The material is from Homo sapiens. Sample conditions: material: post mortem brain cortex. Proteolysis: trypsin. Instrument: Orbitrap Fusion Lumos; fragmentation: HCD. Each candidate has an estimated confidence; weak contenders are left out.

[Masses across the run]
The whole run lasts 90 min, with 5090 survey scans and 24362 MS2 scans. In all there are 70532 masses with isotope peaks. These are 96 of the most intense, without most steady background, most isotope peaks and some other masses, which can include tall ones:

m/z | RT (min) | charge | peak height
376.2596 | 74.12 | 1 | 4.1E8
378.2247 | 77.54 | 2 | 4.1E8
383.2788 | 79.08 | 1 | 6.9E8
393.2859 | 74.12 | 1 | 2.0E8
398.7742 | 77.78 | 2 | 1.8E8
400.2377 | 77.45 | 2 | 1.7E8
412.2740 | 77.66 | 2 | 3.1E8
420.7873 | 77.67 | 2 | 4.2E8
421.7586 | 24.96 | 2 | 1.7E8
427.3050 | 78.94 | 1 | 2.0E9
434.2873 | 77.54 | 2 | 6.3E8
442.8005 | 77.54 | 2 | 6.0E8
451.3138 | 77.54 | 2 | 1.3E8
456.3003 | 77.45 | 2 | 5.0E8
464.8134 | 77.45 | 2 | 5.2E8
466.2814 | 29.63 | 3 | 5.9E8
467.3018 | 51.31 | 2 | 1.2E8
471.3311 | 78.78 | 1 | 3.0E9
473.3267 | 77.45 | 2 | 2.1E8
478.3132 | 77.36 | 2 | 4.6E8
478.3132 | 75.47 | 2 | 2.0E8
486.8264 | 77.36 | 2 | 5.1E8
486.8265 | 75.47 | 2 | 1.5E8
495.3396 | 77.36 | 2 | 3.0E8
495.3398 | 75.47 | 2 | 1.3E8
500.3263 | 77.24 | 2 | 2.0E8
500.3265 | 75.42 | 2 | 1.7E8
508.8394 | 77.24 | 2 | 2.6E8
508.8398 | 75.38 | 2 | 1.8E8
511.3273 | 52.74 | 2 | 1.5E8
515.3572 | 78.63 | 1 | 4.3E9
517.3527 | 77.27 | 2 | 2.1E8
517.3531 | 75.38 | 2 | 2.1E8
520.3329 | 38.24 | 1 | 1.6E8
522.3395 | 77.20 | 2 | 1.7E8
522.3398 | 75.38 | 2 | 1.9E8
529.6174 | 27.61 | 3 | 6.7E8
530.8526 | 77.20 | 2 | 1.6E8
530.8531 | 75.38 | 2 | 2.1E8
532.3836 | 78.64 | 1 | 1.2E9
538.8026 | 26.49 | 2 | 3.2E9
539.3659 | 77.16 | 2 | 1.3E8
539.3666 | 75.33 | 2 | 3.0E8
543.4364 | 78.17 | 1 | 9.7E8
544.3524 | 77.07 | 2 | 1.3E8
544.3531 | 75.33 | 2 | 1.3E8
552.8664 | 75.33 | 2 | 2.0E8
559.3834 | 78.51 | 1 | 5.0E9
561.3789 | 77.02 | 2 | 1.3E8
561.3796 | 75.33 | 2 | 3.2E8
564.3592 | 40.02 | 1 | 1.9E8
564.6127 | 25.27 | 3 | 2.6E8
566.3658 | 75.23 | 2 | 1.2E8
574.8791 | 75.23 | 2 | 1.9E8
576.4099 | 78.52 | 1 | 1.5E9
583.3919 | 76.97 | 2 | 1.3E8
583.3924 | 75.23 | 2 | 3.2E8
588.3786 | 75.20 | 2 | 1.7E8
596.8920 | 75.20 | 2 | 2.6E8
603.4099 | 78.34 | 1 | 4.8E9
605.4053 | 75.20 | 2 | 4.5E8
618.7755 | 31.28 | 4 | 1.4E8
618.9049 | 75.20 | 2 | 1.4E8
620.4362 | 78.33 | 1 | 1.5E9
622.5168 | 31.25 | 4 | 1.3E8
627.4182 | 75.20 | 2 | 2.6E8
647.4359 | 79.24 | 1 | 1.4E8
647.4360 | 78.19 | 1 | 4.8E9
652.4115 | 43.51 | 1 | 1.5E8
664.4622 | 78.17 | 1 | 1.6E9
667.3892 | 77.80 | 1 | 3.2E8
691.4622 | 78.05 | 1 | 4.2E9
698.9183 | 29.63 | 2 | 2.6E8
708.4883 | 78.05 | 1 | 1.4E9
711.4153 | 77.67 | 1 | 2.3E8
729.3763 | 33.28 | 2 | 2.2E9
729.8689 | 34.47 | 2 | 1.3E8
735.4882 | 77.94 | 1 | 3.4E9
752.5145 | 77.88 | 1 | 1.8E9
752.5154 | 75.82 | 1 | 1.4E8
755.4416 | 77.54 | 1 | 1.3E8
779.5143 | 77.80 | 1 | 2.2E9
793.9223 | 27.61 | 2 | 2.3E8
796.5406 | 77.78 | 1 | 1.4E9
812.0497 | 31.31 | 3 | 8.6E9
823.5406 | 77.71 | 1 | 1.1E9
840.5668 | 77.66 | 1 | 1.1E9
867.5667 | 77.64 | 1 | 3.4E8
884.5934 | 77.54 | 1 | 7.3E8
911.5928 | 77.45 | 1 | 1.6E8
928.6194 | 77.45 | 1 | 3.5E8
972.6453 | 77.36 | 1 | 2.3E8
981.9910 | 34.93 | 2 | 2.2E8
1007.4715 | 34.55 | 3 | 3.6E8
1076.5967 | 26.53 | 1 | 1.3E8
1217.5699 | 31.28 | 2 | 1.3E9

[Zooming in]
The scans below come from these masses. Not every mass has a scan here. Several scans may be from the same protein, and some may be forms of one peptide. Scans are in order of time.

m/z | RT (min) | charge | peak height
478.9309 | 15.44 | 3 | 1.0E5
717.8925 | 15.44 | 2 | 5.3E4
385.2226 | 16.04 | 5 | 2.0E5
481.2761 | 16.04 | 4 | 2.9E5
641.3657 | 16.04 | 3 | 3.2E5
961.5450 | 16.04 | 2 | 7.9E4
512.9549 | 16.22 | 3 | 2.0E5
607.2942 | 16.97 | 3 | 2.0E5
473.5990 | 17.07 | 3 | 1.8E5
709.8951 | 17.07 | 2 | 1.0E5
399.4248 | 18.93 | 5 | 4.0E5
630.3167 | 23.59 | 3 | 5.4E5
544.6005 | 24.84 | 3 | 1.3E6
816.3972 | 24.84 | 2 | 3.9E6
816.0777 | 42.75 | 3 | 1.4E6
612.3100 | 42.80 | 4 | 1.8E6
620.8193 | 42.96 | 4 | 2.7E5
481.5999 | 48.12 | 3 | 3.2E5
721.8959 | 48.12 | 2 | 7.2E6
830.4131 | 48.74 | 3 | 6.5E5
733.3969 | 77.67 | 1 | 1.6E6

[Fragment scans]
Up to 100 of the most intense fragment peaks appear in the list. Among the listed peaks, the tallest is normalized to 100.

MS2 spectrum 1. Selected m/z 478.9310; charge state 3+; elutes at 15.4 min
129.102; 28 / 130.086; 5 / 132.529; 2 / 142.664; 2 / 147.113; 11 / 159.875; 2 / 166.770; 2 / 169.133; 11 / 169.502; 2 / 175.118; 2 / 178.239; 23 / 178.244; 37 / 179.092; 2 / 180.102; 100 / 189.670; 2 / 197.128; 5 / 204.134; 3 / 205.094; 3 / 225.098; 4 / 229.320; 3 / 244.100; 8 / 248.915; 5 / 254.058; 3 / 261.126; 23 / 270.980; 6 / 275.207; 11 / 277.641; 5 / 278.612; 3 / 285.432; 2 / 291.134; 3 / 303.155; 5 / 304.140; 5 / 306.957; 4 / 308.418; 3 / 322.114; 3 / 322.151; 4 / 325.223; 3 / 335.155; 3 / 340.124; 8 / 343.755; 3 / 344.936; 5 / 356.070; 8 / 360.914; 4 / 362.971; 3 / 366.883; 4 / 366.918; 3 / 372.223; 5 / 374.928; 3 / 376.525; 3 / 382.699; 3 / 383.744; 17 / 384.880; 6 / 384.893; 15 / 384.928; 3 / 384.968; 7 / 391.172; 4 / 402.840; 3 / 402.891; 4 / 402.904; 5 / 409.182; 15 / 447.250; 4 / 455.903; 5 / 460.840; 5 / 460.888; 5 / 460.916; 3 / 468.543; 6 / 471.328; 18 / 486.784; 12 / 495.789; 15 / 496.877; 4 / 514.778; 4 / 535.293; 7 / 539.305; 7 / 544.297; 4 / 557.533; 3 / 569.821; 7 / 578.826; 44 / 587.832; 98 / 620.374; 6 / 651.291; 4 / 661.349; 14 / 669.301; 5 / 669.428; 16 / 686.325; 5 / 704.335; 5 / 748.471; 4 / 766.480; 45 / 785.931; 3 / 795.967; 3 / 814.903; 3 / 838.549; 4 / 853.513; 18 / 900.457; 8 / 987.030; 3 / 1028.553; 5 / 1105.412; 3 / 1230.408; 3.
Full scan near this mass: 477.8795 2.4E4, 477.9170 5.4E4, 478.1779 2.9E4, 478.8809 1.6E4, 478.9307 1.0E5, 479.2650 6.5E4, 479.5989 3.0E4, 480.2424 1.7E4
Potential peptides:
1) LM(+15.99)PSHSPPTPVKK, 0.99
Protein: Uncharacterized protein C6orf136 (C6orf136, Q5SQH8)
Matched peaks: 147.113 -> y1+, 275.207 -> y2+, 471.328 -> y4+, 669.428 -> y6+, 766.480 -> y7+, 383.744 -> y7++, 853.513 -> y8+, 495.789 -> y9++, 539.305 -> y10++, 587.832 -> y11++, 661.349 -> y12++, 261.126 -> b2+, 669.301 -> b6+, 335.155 -> b6++, 129.102 -> y1-H2O+, 130.086 -> y1-NH3+, 748.471 -> y7-H2O+, 486.784 -> y9-H2O++, 578.826 -> y11-H2O++, 197.128 -> b2-CH4SO+, 651.291 -> b6-H2O+, 900.457 -> b9-CH4SO+, 225.098 -> int SH, 304.140 -> int PSH-H2O, 322.151 -> int PSH, 325.223 -> int PVK, 409.182 -> int PSHS, 620.374 -> int PPTPVK

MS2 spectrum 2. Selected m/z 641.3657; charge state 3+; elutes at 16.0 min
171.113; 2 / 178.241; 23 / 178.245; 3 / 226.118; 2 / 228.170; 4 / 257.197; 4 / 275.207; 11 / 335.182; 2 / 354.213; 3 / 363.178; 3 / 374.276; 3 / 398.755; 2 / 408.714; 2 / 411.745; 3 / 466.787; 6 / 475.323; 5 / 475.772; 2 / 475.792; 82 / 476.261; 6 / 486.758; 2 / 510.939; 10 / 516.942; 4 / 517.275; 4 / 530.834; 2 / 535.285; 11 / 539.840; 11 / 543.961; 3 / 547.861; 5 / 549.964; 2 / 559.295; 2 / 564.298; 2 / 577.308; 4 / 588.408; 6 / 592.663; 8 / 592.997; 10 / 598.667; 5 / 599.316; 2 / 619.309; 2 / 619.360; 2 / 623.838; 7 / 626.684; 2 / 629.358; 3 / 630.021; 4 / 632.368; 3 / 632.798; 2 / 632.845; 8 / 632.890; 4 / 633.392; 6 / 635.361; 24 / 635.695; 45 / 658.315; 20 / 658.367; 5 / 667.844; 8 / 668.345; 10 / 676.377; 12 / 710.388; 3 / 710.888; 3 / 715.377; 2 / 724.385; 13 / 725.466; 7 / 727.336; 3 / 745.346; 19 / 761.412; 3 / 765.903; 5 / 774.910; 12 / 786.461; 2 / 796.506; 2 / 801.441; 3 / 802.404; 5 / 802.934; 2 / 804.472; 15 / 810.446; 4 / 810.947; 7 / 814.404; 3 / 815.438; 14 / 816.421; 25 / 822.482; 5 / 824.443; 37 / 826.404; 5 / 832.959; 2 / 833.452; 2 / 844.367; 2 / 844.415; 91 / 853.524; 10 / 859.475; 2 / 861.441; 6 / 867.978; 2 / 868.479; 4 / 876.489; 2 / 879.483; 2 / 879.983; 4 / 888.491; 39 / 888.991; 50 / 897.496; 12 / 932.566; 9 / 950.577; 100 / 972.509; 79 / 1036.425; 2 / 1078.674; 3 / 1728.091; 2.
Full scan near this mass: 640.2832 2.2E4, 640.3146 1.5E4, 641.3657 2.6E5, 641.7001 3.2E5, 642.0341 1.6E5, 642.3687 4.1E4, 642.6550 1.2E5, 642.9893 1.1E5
Potential peptides:
1) AVSREDSVKPGAHLTVKK, 0.99
Protein: Heterogeneous nuclear ribonucleoprotein A3 (HNRNPA3, P51991)
Matched peaks: 275.207 -> y2+, 374.276 -> y3+, 475.323 -> y4+, 588.408 -> y5+, 725.466 -> y6+, 796.506 -> y7+, 398.755 -> y7++, 853.524 -> y8+, 950.577 -> y9+, 475.792 -> y9++, 1078.674 -> y10+, 539.840 -> y10++, 632.890 -> y12++, 876.489 -> y16++, 171.113 -> b2+, 658.315 -> b6+, 745.346 -> b7+, 844.415 -> b8+, 972.509 -> b9+, 486.758 -> b9++, 535.285 -> b10++, 599.316 -> b12++, 667.844 -> b13++, 724.385 -> b14++, 774.910 -> b15++, 824.443 -> b16++, 888.491 -> b17++, 257.197 -> y2-H2O+, 932.566 -> y9-H2O+, 466.787 -> y9-H2O++, 530.834 -> y10-H2O++, 867.978 -> y16-NH3++, 727.336 -> b7-H2O+, 826.404 -> b8-H2O+, 715.377 -> b14-H2O++, 765.903 -> b15-H2O++, 815.438 -> b16-H2O++, 879.483 -> b17-H2O++, 879.983 -> b17-NH3++, 816.421 -> a8+, 635.361 -> prec-H2O+++, 635.695 -> prec-NH3+++, 226.118 -> int PGA, 228.170 -> int VK, 354.213 -> int KPGA, 363.178 -> int PGAH, 476.261 -> int PGAHL, 577.308 -> int PGAHLT, 633.392 -> y12++ iso1, 668.345 -> b13++ iso1, 868.479 -> y16-NH3++ iso1, 888.991 -> b17++ iso1

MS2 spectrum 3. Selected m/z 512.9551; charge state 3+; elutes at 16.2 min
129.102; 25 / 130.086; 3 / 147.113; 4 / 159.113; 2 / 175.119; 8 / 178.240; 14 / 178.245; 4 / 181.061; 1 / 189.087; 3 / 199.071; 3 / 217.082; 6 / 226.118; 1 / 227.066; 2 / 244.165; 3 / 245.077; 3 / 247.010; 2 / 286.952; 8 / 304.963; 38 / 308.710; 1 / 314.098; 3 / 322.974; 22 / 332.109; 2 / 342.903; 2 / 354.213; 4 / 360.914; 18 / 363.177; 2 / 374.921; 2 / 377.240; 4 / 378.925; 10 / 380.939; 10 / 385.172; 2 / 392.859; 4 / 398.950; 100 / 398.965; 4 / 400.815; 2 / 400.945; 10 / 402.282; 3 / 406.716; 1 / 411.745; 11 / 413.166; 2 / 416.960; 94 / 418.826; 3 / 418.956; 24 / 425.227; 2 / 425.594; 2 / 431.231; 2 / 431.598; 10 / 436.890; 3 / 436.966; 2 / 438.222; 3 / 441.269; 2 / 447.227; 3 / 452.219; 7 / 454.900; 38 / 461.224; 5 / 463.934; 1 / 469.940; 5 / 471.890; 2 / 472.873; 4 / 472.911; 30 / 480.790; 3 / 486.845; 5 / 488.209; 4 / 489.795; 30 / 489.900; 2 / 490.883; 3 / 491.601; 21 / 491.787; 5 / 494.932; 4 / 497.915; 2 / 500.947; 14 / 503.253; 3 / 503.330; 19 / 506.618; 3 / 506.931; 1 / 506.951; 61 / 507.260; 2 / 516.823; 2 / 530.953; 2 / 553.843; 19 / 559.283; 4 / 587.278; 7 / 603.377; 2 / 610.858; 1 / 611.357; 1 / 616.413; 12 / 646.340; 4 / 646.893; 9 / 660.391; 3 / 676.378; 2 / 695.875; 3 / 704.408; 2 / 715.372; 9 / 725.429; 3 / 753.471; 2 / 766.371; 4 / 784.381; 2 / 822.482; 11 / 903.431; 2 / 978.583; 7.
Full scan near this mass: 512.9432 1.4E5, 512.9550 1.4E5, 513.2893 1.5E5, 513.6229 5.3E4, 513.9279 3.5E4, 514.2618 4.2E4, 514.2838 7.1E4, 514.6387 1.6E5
Potential peptides: unidentified

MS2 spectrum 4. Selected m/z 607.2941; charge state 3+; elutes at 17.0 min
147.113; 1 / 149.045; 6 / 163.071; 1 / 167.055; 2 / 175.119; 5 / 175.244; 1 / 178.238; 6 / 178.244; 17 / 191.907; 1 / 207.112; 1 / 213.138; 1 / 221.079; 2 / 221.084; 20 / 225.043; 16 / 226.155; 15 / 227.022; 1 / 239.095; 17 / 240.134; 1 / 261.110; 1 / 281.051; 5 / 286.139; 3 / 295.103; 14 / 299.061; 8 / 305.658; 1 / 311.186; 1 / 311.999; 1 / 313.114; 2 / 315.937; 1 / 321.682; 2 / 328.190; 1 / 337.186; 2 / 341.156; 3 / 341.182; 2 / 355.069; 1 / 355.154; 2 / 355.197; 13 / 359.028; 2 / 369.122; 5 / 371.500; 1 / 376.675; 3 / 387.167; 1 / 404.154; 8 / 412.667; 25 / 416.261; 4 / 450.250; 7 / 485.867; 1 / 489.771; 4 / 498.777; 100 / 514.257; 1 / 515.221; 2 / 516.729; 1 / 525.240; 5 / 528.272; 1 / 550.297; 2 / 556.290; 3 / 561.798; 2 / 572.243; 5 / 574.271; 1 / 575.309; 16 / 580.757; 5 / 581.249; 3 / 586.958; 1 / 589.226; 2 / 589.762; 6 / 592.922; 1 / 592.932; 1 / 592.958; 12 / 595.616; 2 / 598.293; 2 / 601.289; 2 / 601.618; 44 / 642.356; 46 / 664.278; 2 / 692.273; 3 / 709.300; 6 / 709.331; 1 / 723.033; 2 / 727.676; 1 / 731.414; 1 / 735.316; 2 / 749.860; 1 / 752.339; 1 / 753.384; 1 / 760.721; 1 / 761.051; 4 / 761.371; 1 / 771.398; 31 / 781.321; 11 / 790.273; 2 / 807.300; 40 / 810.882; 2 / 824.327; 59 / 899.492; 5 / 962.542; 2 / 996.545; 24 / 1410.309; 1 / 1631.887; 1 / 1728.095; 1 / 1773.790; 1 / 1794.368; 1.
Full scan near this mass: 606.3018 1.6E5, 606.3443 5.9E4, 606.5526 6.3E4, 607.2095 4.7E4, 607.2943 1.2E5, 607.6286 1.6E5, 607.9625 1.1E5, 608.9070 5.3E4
Potential peptides:
1) (+43.01)-RGEEGHDPKEPEQLR, 0.80
Protein: Heterogeneous nuclear ribonucleoprotein A3 (HNRNPA3, P51991), if the peptide is right
Matched peaks: 175.119 -> y1+, 416.261 -> y3+, 642.356 -> y5+, 321.682 -> y5++, 771.398 -> y6+, 899.492 -> y7+, 450.250 -> y7++, 996.545 -> y8+, 498.777 -> y8++, 556.290 -> y9++, 810.882 -> y14++, 515.221 -> b4+, 572.243 -> b5+, 709.300 -> b6+, 355.154 -> b6++, 824.327 -> b7+, 412.667 -> b7++, 525.240 -> b9++, 589.762 -> b10++, 528.272 -> y4-NH3+, 753.384 -> y6-H2O+, 489.771 -> y8-H2O++, 709.331 -> y12-NH3++, 692.273 -> b6-NH3+, 807.300 -> b7-NH3+, 404.154 -> b7-NH3++, 516.729 -> b9-NH3++, 580.757 -> b10-H2O++, 581.249 -> b10-NH3++, 601.289 -> prec-H2O+++, 601.618 -> prec-NH3+++, 226.155 -> int PK, 337.186 -> int PKE-H2O, 341.182 -> int DPK, 355.197 -> int PKE

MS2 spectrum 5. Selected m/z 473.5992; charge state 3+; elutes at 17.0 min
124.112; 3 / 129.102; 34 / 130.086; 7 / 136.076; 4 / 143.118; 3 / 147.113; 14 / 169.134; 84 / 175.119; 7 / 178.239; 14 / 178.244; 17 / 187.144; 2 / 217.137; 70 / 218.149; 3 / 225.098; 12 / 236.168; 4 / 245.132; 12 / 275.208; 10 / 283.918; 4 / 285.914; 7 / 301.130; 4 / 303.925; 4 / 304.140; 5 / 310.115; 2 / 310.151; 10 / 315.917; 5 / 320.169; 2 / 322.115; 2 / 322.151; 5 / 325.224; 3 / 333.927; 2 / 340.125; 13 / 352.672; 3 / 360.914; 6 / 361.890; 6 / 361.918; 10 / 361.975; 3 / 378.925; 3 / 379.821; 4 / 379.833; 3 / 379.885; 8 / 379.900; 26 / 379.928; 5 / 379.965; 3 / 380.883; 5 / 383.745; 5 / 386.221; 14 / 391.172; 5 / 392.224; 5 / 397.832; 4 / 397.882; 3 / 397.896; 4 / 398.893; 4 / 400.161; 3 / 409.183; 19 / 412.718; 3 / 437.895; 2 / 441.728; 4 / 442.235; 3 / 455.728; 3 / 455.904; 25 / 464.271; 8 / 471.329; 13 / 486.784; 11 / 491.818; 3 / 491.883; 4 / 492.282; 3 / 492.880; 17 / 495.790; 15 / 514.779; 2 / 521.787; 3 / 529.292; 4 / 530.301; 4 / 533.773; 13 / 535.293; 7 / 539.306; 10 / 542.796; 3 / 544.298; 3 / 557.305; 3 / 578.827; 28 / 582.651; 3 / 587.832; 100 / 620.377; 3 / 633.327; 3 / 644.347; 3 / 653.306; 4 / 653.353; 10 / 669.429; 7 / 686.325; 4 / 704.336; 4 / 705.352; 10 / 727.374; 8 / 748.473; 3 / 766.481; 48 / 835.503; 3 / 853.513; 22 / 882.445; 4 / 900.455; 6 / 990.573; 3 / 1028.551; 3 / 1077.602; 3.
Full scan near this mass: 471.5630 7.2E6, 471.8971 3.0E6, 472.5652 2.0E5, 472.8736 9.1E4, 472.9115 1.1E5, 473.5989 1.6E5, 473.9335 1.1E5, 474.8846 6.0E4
Relative to scan 1, the neutral mass is about 16.00 Da lighter. The peaks in common include that scan's y4+, y6+, y7+, y7++, y8+, y9++, y10++ and y11++. Moved by the same mass, divided by the ion's charge: that scan's b2+ to 245.132, b6+ to 653.306, y12++ to 653.353.
Potential peptides:
1) LMPSHSPPTPVKK, 0.99
Protein: Uncharacterized protein C6orf136 (C6orf136, Q5SQH8)
Matched peaks: 147.113 -> y1+, 275.208 -> y2+, 471.329 -> y4+, 236.168 -> y4++, 669.429 -> y6+, 766.481 -> y7+, 383.745 -> y7++, 853.513 -> y8+, 990.573 -> y9+, 495.790 -> y9++, 1077.602 -> y10+, 539.306 -> y10++, 587.832 -> y11++, 392.224 -> y11+++, 653.353 -> y12++, 245.132 -> b2+, 653.306 -> b6+, 129.102 -> y1-H2O+, 130.086 -> y1-NH3+, 748.473 -> y7-H2O+, 835.503 -> y8-H2O+, 486.784 -> y9-H2O++, 530.301 -> y10-H2O++, 578.827 -> y11-H2O++, 644.347 -> y12-H2O++, 217.137 -> a2+, 225.098 -> int SH, 304.140 -> int PSH-H2O, 322.151 -> int PSH, 325.224 -> int PVK, 409.183 -> int PSHS, 492.282 -> int PPTPV, 620.377 -> int PPTPVK

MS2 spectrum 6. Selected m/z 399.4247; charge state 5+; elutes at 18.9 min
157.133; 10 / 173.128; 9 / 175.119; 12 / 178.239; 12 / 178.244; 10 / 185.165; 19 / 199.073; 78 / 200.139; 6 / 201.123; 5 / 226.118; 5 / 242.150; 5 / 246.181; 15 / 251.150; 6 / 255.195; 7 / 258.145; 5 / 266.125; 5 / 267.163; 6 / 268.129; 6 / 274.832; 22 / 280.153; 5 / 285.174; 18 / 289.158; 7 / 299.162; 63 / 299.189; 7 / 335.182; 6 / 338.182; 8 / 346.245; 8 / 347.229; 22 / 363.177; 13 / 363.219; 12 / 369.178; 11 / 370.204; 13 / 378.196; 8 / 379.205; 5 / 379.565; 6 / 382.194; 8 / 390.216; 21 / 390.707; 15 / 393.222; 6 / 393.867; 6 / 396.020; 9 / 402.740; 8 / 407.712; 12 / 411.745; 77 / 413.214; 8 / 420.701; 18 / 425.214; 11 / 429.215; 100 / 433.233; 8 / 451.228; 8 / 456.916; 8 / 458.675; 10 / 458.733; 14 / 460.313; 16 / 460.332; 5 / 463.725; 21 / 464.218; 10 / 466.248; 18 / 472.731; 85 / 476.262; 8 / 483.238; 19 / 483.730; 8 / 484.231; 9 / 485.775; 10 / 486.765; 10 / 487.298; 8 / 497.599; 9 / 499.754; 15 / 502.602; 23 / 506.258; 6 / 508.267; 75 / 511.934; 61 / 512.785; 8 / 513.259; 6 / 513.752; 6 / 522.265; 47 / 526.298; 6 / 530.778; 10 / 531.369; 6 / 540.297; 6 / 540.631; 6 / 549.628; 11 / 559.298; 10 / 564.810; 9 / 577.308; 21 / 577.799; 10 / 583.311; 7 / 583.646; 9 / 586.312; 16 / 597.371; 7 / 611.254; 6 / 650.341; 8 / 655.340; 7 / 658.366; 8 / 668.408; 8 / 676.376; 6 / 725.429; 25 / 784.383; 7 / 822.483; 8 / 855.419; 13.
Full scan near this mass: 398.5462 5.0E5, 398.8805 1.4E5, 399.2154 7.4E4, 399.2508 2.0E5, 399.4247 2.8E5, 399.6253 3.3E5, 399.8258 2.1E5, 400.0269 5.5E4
Potential peptides:
1) (+43.01)-RAVSREDSVKPGAHLTVK, 0.75
Protein: Heterogeneous nuclear ribonucleoprotein A3 (HNRNPA3, P51991), if the peptide is right
Matched peaks: 246.181 -> y2+, 347.229 -> y3+, 460.313 -> y4+, 597.371 -> y5+, 299.189 -> y5++, 668.408 -> y6+, 725.429 -> y7+, 363.219 -> y7++, 822.483 -> y8+, 411.745 -> y8++, 274.832 -> y8+++, 379.565 -> y11+++, 429.215 -> b7++, 472.731 -> b8++, 522.265 -> b9++, 586.312 -> b10++, 466.248 -> b13+++, 511.934 -> b14+++, 549.628 -> b15+++, 583.311 -> b16+++, 402.740 -> y8-H2O++, 420.701 -> b7-NH3++, 463.725 -> b8-H2O++, 464.218 -> b8-NH3++, 513.259 -> b9-H2O++, 513.752 -> b9-NH3++, 577.308 -> b10-H2O++, 577.799 -> b10-NH3++, 396.020 -> prec-NH3^5, 173.128 -> int TV-CO, 201.123 -> int TV, 226.118 -> int PGA, 251.150 -> int HL, 258.145 -> int AVS, 266.125 -> int GAH, 363.177 -> int PGAH, 476.262 -> int PGAHL, 583.646 -> b16+++ iso1

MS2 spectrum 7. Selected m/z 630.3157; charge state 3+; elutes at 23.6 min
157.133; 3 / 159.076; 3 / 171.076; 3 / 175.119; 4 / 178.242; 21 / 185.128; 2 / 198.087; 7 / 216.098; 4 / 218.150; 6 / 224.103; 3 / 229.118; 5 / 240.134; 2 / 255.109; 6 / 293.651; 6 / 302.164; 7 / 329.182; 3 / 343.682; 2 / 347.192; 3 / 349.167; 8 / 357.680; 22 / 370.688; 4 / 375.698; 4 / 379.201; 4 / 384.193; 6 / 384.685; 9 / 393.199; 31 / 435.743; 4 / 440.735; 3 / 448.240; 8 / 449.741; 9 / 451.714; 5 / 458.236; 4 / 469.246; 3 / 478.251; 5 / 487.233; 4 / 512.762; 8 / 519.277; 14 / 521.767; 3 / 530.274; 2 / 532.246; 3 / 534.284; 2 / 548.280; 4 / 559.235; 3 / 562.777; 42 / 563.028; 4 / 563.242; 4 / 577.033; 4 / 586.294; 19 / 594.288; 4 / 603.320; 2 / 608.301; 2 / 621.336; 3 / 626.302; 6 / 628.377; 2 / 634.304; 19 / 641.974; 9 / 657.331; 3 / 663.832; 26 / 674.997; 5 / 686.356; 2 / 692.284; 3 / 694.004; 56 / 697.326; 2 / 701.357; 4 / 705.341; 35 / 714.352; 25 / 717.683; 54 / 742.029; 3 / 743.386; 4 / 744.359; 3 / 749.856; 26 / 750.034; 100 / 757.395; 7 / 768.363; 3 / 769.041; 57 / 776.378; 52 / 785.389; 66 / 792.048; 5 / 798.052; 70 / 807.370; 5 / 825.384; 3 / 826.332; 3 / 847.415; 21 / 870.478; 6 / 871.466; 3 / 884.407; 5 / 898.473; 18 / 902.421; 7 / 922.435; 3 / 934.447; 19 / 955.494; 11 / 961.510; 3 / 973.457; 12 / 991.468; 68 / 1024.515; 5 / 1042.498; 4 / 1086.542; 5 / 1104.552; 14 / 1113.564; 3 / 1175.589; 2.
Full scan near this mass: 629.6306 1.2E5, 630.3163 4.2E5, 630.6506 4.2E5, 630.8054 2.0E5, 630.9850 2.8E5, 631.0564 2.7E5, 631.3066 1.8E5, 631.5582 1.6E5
Potential peptides:
1) TREAQQALGSAAADATEAK, 0.99
Protein: Laminin subunit gamma-1 (LAMC1, P11047)
Matched peaks: 218.150 -> y2+, 347.192 -> y3+, 448.240 -> y4+, 519.277 -> y5+, 634.304 -> y6+, 705.341 -> y7+, 776.378 -> y8+, 847.415 -> y9+, 934.447 -> y10+, 991.468 -> y11+, 1104.552 -> y12+, 1175.589 -> y13+, 458.236 -> b4+, 586.294 -> b5+, 293.651 -> b5++, 714.352 -> b6+, 357.680 -> b6++, 785.389 -> b7+, 393.199 -> b7++, 898.473 -> b8+, 449.741 -> b8++, 955.494 -> b9+, 478.251 -> b9++, 521.767 -> b10++, 1113.564 -> b11+, 329.182 -> y3-H2O+, 973.457 -> y11-H2O+, 487.233 -> y11-H2O++, 1086.542 -> y12-H2O+, 697.326 -> b6-NH3+, 349.167 -> b6-NH3++, 768.363 -> b7-NH3+, 384.193 -> b7-H2O++, 384.685 -> b7-NH3++, 440.735 -> b8-H2O++, 469.246 -> b9-H2O++, 1024.515 -> b10-H2O+, 512.762 -> b10-H2O++, 548.280 -> b11-H2O++, 686.356 -> a6+, 757.395 -> a7+, 870.478 -> a8+, 157.133 -> int AL-CO, 159.076 -> int SA, 185.128 -> int AL, 198.087 -> int GSA-H2O, 216.098 -> int GSA

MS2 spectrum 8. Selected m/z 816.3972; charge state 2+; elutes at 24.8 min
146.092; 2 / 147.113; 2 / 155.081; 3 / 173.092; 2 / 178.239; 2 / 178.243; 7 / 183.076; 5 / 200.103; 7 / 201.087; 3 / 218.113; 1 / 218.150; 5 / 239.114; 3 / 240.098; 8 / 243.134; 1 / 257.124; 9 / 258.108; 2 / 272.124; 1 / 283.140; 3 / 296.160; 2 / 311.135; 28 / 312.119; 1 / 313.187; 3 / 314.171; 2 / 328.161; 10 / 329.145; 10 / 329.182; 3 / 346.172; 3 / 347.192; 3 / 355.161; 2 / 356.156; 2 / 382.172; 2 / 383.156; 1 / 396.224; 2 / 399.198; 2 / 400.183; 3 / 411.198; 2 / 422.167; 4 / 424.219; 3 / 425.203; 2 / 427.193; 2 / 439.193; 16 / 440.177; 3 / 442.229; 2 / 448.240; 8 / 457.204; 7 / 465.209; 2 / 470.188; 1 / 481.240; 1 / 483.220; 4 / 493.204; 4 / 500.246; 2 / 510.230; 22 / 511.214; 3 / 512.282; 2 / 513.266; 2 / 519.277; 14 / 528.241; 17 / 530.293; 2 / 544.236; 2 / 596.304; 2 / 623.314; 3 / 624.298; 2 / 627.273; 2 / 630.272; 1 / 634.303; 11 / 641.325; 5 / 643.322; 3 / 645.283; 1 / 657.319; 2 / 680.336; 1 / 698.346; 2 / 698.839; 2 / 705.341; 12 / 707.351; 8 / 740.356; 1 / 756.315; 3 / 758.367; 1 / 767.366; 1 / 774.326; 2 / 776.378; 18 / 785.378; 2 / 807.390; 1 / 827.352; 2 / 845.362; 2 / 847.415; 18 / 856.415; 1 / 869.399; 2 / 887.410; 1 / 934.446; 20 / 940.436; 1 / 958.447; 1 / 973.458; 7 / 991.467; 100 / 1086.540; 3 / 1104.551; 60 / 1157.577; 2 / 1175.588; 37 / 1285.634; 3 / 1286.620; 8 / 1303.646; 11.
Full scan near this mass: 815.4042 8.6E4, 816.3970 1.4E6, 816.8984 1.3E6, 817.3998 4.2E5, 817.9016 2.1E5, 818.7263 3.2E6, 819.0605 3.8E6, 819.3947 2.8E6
Compared with scan 7, this peptide measures about 257.15 Da lighter. Shared peaks include scan 7's y6+, y7+, y8+, y9+, y10+, y11+, y12+ and y13+. Moved by the same mass: that scan's b4+ to 201.087 (b2+ here), b5+ to 329.145 (b3+ here), b6+ to 457.204 (b4+ here), b7+ to 528.241 (b5+ here), b8+ to 641.325 (b6+ here).
Potential peptides:
1) EAQQALGSAAADATEAK, 0.99
Protein: Laminin subunit gamma-1 (LAMC1, P11047)
Matched peaks: 147.113 -> y1+, 218.150 -> y2+, 347.192 -> y3+, 448.240 -> y4+, 519.277 -> y5+, 634.303 -> y6+, 705.341 -> y7+, 776.378 -> y8+, 847.415 -> y9+, 934.446 -> y10+, 991.467 -> y11+, 1104.551 -> y12+, 1175.588 -> y13+, 1303.646 -> y14+, 201.087 -> b2+, 329.145 -> b3+, 457.204 -> b4+, 528.241 -> b5+, 641.325 -> b6+, 698.346 -> b7+, 785.378 -> b8+, 856.415 -> b9+, 329.182 -> y3-H2O+, 758.367 -> y8-H2O+, 973.458 -> y11-H2O+, 1086.540 -> y12-H2O+, 1157.577 -> y13-H2O+, 1285.634 -> y14-H2O+, 1286.620 -> y14-NH3+, 643.322 -> y14-H2O++, 707.351 -> y15-H2O++, 183.076 -> b2-H2O+, 311.135 -> b3-H2O+, 312.119 -> b3-NH3+, 439.193 -> b4-H2O+, 440.177 -> b4-NH3+, 510.230 -> b5-H2O+, 511.214 -> b5-NH3+, 623.314 -> b6-H2O+, 624.298 -> b6-NH3+, 680.336 -> b7-H2O+, 767.366 -> b8-H2O+, 173.092 -> a2+, 500.246 -> a5+, 807.390 -> prec-H2O++, 200.103 -> int AQ, 257.124 -> int QQ, 258.108 -> int AAD, 313.187 -> int QAL, 328.161 -> int AQQ, 399.198 -> int AQQA

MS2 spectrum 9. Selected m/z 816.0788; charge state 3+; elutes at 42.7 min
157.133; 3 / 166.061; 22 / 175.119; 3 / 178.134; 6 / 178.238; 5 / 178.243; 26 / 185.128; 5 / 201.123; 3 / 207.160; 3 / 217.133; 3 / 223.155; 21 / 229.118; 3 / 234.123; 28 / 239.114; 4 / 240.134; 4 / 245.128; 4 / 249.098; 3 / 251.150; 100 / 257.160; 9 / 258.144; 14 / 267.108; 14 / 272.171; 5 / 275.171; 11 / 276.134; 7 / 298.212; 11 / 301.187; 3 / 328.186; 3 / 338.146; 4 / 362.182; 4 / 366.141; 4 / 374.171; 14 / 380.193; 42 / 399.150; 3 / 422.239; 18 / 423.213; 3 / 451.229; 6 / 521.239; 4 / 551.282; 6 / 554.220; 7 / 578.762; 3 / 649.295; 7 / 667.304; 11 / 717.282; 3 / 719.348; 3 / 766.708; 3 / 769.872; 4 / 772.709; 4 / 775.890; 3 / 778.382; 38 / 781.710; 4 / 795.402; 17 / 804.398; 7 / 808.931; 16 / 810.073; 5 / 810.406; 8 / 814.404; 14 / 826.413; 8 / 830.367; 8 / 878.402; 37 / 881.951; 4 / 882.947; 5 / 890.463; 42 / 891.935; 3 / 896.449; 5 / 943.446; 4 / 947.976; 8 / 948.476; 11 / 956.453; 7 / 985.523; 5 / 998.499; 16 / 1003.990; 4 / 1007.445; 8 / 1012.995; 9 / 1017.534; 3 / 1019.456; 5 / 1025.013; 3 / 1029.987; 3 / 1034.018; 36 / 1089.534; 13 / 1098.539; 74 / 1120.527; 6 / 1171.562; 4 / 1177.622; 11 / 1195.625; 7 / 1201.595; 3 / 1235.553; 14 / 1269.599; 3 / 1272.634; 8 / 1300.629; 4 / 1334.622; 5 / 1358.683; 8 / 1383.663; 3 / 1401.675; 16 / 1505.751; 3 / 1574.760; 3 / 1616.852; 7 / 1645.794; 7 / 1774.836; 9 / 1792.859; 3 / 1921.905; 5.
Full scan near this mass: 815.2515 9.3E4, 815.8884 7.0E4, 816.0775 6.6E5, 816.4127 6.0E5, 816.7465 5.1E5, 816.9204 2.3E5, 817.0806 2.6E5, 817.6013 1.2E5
Potential peptides:
1) LHEATDYPWRPALTPFEFQK, 0.99
Protein: Laminin subunit gamma-1 (LAMC1, P11047)
Matched peaks: 275.171 -> y2+, 422.239 -> y3+, 551.282 -> y4+, 795.402 -> y6+, 896.449 -> y7+, 1177.622 -> y10+, 1616.852 -> y13+, 808.931 -> y13++, 890.463 -> y14++, 947.976 -> y15++, 998.499 -> y16++, 1034.018 -> y17++, 1098.539 -> y18++, 251.150 -> b2+, 380.193 -> b3+, 451.229 -> b4+, 667.304 -> b6+, 830.367 -> b7+, 1269.599 -> b10+, 719.348 -> b12++, 775.890 -> b13++, 826.413 -> b14++, 948.476 -> b16++, 1012.995 -> b17++, 257.160 -> y2-H2O+, 258.144 -> y2-NH3+, 778.382 -> y6-NH3+, 881.951 -> y14-NH3++, 1025.013 -> y17-H2O++, 1089.534 -> y18-H2O++, 362.182 -> b3-H2O+, 649.295 -> b6-H2O+, 1003.990 -> b17-H2O++, 223.155 -> a2+, 810.073 -> prec-H2O+++, 810.406 -> prec-NH3+++, 157.133 -> int AL-CO, 185.128 -> int AL, 217.133 -> int PF-CO, 239.114 -> int HE-CO, 245.128 -> int PF, 249.098 -> int HE-H2O, 267.108 -> int HE, 276.134 -> int FQ, 338.146 -> int HEA, 374.171 -> int PFE, 521.239 -> int PFEF

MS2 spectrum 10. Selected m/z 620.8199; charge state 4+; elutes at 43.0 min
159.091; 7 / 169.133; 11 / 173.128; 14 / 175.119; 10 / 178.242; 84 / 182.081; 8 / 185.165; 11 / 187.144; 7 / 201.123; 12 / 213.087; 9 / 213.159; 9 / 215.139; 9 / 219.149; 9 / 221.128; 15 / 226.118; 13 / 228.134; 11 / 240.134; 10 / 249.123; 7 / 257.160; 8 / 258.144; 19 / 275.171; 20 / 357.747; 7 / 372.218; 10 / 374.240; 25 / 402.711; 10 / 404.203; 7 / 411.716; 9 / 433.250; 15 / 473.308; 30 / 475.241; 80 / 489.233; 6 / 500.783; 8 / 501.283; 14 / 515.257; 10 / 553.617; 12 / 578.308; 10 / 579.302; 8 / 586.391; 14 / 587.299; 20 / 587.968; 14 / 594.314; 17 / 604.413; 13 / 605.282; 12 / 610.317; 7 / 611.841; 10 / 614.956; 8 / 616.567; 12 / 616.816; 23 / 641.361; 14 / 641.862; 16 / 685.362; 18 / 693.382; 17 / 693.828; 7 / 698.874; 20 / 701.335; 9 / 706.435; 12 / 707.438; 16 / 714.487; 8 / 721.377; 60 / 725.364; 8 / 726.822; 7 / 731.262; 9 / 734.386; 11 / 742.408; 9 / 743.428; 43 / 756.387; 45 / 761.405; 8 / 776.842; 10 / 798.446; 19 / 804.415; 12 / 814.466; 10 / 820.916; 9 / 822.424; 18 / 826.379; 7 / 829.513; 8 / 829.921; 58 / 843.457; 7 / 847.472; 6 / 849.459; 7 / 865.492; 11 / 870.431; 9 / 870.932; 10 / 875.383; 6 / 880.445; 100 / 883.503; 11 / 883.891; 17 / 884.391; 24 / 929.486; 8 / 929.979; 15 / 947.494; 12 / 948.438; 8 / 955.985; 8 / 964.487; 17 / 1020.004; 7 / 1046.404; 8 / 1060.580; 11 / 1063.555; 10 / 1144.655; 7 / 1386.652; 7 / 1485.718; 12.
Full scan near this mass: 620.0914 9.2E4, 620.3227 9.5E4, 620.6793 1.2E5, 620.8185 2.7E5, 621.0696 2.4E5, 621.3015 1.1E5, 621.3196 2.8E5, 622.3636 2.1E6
Potential peptides:
1) (+43.01)-RGFAFVTFDDHDTVDKIVVQK, 0.65
Protein: Heterogeneous nuclear ribonucleoprotein A3 (HNRNPA3, P51991), if the peptide is right
Matched peaks: 275.171 -> y2+, 374.240 -> y3+, 473.308 -> y4+, 586.391 -> y5+, 714.487 -> y6+, 357.747 -> y6++, 829.513 -> y7+, 1144.655 -> y10+, 641.361 -> y11++, 698.874 -> y12++, 756.387 -> y13++, 829.921 -> y14++, 553.617 -> y14+++, 880.445 -> y15++, 587.299 -> y15+++, 929.979 -> y16++, 404.203 -> b3+, 475.241 -> b4+, 721.377 -> b6+, 822.424 -> b7+, 411.716 -> b7++, 776.842 -> b13++, 826.379 -> b14++, 883.891 -> b15++, 257.160 -> y2-H2O+, 258.144 -> y2-NH3+, 820.916 -> y14-H2O++, 605.282 -> b5-NH3+, 804.415 -> b7-H2O+, 402.711 -> b7-H2O++, 875.383 -> b15-NH3++, 693.382 -> a6+, 616.567 -> prec-NH3++++, 173.128 -> int VT-CO, 185.165 -> int IV-CO, 201.123 -> int VT, 213.159 -> int IV, 221.128 -> int TF-CO, 228.134 -> int VQ, 249.123 -> int TF, 616.816 -> prec-NH3++++ iso1, 641.862 -> y11++ iso1, 884.391 -> b15++ iso1

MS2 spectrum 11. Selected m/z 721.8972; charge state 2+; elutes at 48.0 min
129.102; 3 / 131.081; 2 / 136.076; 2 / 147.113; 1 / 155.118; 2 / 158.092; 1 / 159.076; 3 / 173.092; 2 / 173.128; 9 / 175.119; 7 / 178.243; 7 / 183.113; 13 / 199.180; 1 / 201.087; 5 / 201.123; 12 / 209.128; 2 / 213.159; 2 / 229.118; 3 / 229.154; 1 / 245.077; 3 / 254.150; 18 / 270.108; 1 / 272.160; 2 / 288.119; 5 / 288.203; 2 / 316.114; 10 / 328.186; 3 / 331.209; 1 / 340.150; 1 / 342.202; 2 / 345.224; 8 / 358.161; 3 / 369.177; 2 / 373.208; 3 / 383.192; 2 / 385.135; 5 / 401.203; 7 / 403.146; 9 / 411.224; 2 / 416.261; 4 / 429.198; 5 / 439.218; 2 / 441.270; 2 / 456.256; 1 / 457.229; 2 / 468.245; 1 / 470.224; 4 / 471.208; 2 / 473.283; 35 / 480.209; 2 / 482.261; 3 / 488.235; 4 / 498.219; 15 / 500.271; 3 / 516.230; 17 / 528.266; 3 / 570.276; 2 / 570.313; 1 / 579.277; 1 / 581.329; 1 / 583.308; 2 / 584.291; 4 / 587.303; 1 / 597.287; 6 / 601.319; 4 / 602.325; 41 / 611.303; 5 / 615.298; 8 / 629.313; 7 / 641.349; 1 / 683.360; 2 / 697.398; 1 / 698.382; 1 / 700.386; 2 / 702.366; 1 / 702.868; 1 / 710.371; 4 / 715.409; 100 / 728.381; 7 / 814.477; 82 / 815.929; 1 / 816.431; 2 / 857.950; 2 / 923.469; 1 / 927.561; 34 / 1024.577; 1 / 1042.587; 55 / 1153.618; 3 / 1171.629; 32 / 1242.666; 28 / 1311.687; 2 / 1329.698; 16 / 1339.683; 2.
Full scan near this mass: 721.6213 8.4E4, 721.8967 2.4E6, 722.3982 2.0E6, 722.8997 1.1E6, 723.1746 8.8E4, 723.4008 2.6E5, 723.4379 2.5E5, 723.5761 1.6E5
Potential peptides:
1) LSAEDLVLEGAGLR, 0.99
Protein: Laminin subunit gamma-1 (LAMC1, P11047)
Matched peaks: 175.119 -> y1+, 288.203 -> y2+, 345.224 -> y3+, 416.261 -> y4+, 473.283 -> y5+, 602.325 -> y6+, 715.409 -> y7+, 814.477 -> y8+, 927.561 -> y9+, 1042.587 -> y10+, 1171.629 -> y11+, 1242.666 -> y12+, 1329.698 -> y13+, 201.123 -> b2+, 272.160 -> b3+, 401.203 -> b4+, 516.230 -> b5+, 629.313 -> b6+, 728.381 -> b7+, 158.092 -> y1-NH3+, 456.256 -> y5-NH3+, 697.398 -> y7-H2O+, 698.382 -> y7-NH3+, 1024.577 -> y10-H2O+, 1153.618 -> y11-H2O+, 1311.687 -> y13-H2O+, 183.113 -> b2-H2O+, 254.150 -> b3-H2O+, 383.192 -> b4-H2O+, 498.219 -> b5-H2O+, 611.303 -> b6-H2O+, 710.371 -> b7-H2O+, 173.128 -> a2+, 373.208 -> a4+, 488.235 -> a5+, 601.319 -> a6+, 700.386 -> a7+, 131.081 -> int SA-CO, 159.076 -> int SA, 173.092 -> int AE-CO, 201.087 -> int AE, 213.159 -> int LV, 229.118 -> int DL, 245.077 -> int ED, 270.108 -> int SAE-H2O, 288.119 -> int SAE, 316.114 -> int AED, 328.186 -> int DLV, 340.150 -> int EDL-H2O, 342.202 -> int VLE, 358.161 -> int EDL, 403.146 -> int SAED, 429.198 -> int AEDL, 441.270 -> int DLVL, 457.229 -> int EDLV

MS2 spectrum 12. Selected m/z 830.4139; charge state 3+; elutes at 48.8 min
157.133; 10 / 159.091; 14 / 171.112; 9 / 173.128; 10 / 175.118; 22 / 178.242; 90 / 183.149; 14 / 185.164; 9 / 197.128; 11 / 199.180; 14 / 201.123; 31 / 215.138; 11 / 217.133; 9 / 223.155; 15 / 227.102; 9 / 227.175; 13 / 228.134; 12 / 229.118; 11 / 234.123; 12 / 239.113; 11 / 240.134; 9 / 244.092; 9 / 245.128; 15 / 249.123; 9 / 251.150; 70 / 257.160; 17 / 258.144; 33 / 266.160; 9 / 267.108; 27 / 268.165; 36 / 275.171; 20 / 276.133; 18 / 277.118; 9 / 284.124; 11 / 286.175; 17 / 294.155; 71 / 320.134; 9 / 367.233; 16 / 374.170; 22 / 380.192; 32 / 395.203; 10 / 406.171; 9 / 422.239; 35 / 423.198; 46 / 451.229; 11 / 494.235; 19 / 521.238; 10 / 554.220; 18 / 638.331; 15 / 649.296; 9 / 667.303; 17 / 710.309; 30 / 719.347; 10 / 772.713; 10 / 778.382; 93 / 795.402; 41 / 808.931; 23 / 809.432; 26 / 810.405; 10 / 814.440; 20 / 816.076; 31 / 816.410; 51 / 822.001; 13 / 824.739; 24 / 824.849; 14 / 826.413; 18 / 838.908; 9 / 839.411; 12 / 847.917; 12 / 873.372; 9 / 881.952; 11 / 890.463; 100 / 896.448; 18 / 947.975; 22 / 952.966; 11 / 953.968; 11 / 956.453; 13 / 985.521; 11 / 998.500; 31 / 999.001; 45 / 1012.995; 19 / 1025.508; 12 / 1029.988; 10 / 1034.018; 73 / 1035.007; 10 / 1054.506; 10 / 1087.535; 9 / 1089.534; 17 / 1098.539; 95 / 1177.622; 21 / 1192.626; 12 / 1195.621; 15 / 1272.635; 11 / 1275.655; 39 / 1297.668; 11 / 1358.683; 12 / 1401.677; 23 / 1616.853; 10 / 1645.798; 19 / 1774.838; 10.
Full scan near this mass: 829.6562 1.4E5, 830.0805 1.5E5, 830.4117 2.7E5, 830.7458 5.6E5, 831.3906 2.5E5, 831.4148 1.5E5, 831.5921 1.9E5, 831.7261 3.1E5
Relative to scan 9, the neutral mass is about 43.01 Da heavier. Recurring here: that scan's y10+, y13+, y13++, y14++, y15++, y16++, y17++ and y18++. Shifted by that mass: that scan's b2+ to 294.155, b3+ to 423.198, b4+ to 494.235, b6+ to 710.309, b7+ to 873.372.
Potential peptides:
1) (+43.01)-LHEATDYPWRPALTPFEFQK, 0.85
Protein: Laminin subunit gamma-1 (LAMC1, P11047)
Matched peaks: 275.171 -> y2+, 422.239 -> y3+, 795.402 -> y6+, 896.448 -> y7+, 1177.622 -> y10+, 1616.853 -> y13+, 808.931 -> y13++, 890.463 -> y14++, 947.975 -> y15++, 998.500 -> y16++, 1034.018 -> y17++, 1098.539 -> y18++, 294.155 -> b2+, 423.198 -> b3+, 494.235 -> b4+, 710.309 -> b6+, 873.372 -> b7+, 847.917 -> b14++, 257.160 -> y2-H2O+, 258.144 -> y2-NH3+, 778.382 -> y6-NH3+, 881.952 -> y14-NH3++, 1089.534 -> y18-H2O++, 838.908 -> b14-H2O++, 1774.838 -> b15-NH3+, 266.160 -> a2+, 395.203 -> a3+, 824.739 -> prec-NH3+++, 197.128 -> int LT-H2O, 215.138 -> int LT, 217.133 -> int PF-CO, 239.113 -> int HE-CO, 245.128 -> int PF, 249.123 -> int FE-CO, 267.108 -> int HE, 268.165 -> int ALT-H2O, 276.133 -> int FQ, 277.118 -> int FE, 286.175 -> int ALT, 374.170 -> int PFE, 521.238 -> int PFEF, 649.296 -> int PFEFQ, 159.091 -> immonium W, 809.432 -> y13++ iso1, 839.411 -> b14-H2O++ iso1, 999.001 -> y16++ iso1

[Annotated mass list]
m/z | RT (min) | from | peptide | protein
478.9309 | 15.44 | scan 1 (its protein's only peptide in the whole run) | LM(+15.99)PSHSPPTPVKK | C6orf136 (rests on one peptide)
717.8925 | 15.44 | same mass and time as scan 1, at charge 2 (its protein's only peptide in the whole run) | LM(+15.99)PSHSPPTPVKK | C6orf136 (rests on one peptide)
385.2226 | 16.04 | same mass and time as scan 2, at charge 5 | AVSREDSVKPGAHLTVKK | HNRNPA3
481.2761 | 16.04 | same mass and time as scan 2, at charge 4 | AVSREDSVKPGAHLTVKK | HNRNPA3
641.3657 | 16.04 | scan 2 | AVSREDSVKPGAHLTVKK | HNRNPA3
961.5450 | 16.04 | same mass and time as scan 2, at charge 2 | AVSREDSVKPGAHLTVKK | HNRNPA3
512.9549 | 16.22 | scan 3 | unknown | -
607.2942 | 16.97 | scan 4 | (+43.01)-RGEEGHDPKEPEQLR (uncertain) | HNRNPA3, if the peptide is right
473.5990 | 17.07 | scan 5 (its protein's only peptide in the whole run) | LMPSHSPPTPVKK | C6orf136 (rests on one peptide)
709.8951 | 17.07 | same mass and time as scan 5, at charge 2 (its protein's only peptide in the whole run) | LMPSHSPPTPVKK | C6orf136 (rests on one peptide)
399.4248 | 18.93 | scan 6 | (+43.01)-RAVSREDSVKPGAHLTVK (uncertain) | HNRNPA3, if the peptide is right
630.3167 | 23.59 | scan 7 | TREAQQALGSAAADATEAK | LAMC1
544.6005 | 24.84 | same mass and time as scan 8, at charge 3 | EAQQALGSAAADATEAK | LAMC1
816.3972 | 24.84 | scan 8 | EAQQALGSAAADATEAK | LAMC1
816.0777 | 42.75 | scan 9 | LHEATDYPWRPALTPFEFQK | LAMC1
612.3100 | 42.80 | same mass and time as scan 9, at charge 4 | LHEATDYPWRPALTPFEFQK | LAMC1
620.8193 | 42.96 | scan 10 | (+43.01)-RGFAFVTFDDHDTVDKIVVQK (uncertain) | HNRNPA3, if the peptide is right
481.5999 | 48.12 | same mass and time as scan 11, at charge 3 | LSAEDLVLEGAGLR | LAMC1
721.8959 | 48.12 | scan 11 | LSAEDLVLEGAGLR | LAMC1
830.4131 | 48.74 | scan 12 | (+43.01)-LHEATDYPWRPALTPFEFQK | LAMC1
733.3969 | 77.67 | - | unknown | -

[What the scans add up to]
- Scans 7, 8, 9, 11 and 12: 4 peptides of Laminin subunit gamma-1 (LAMC1, P11047). These scans cover residues 590-603, 627-646 and 1405-1423 of its 1609 residues.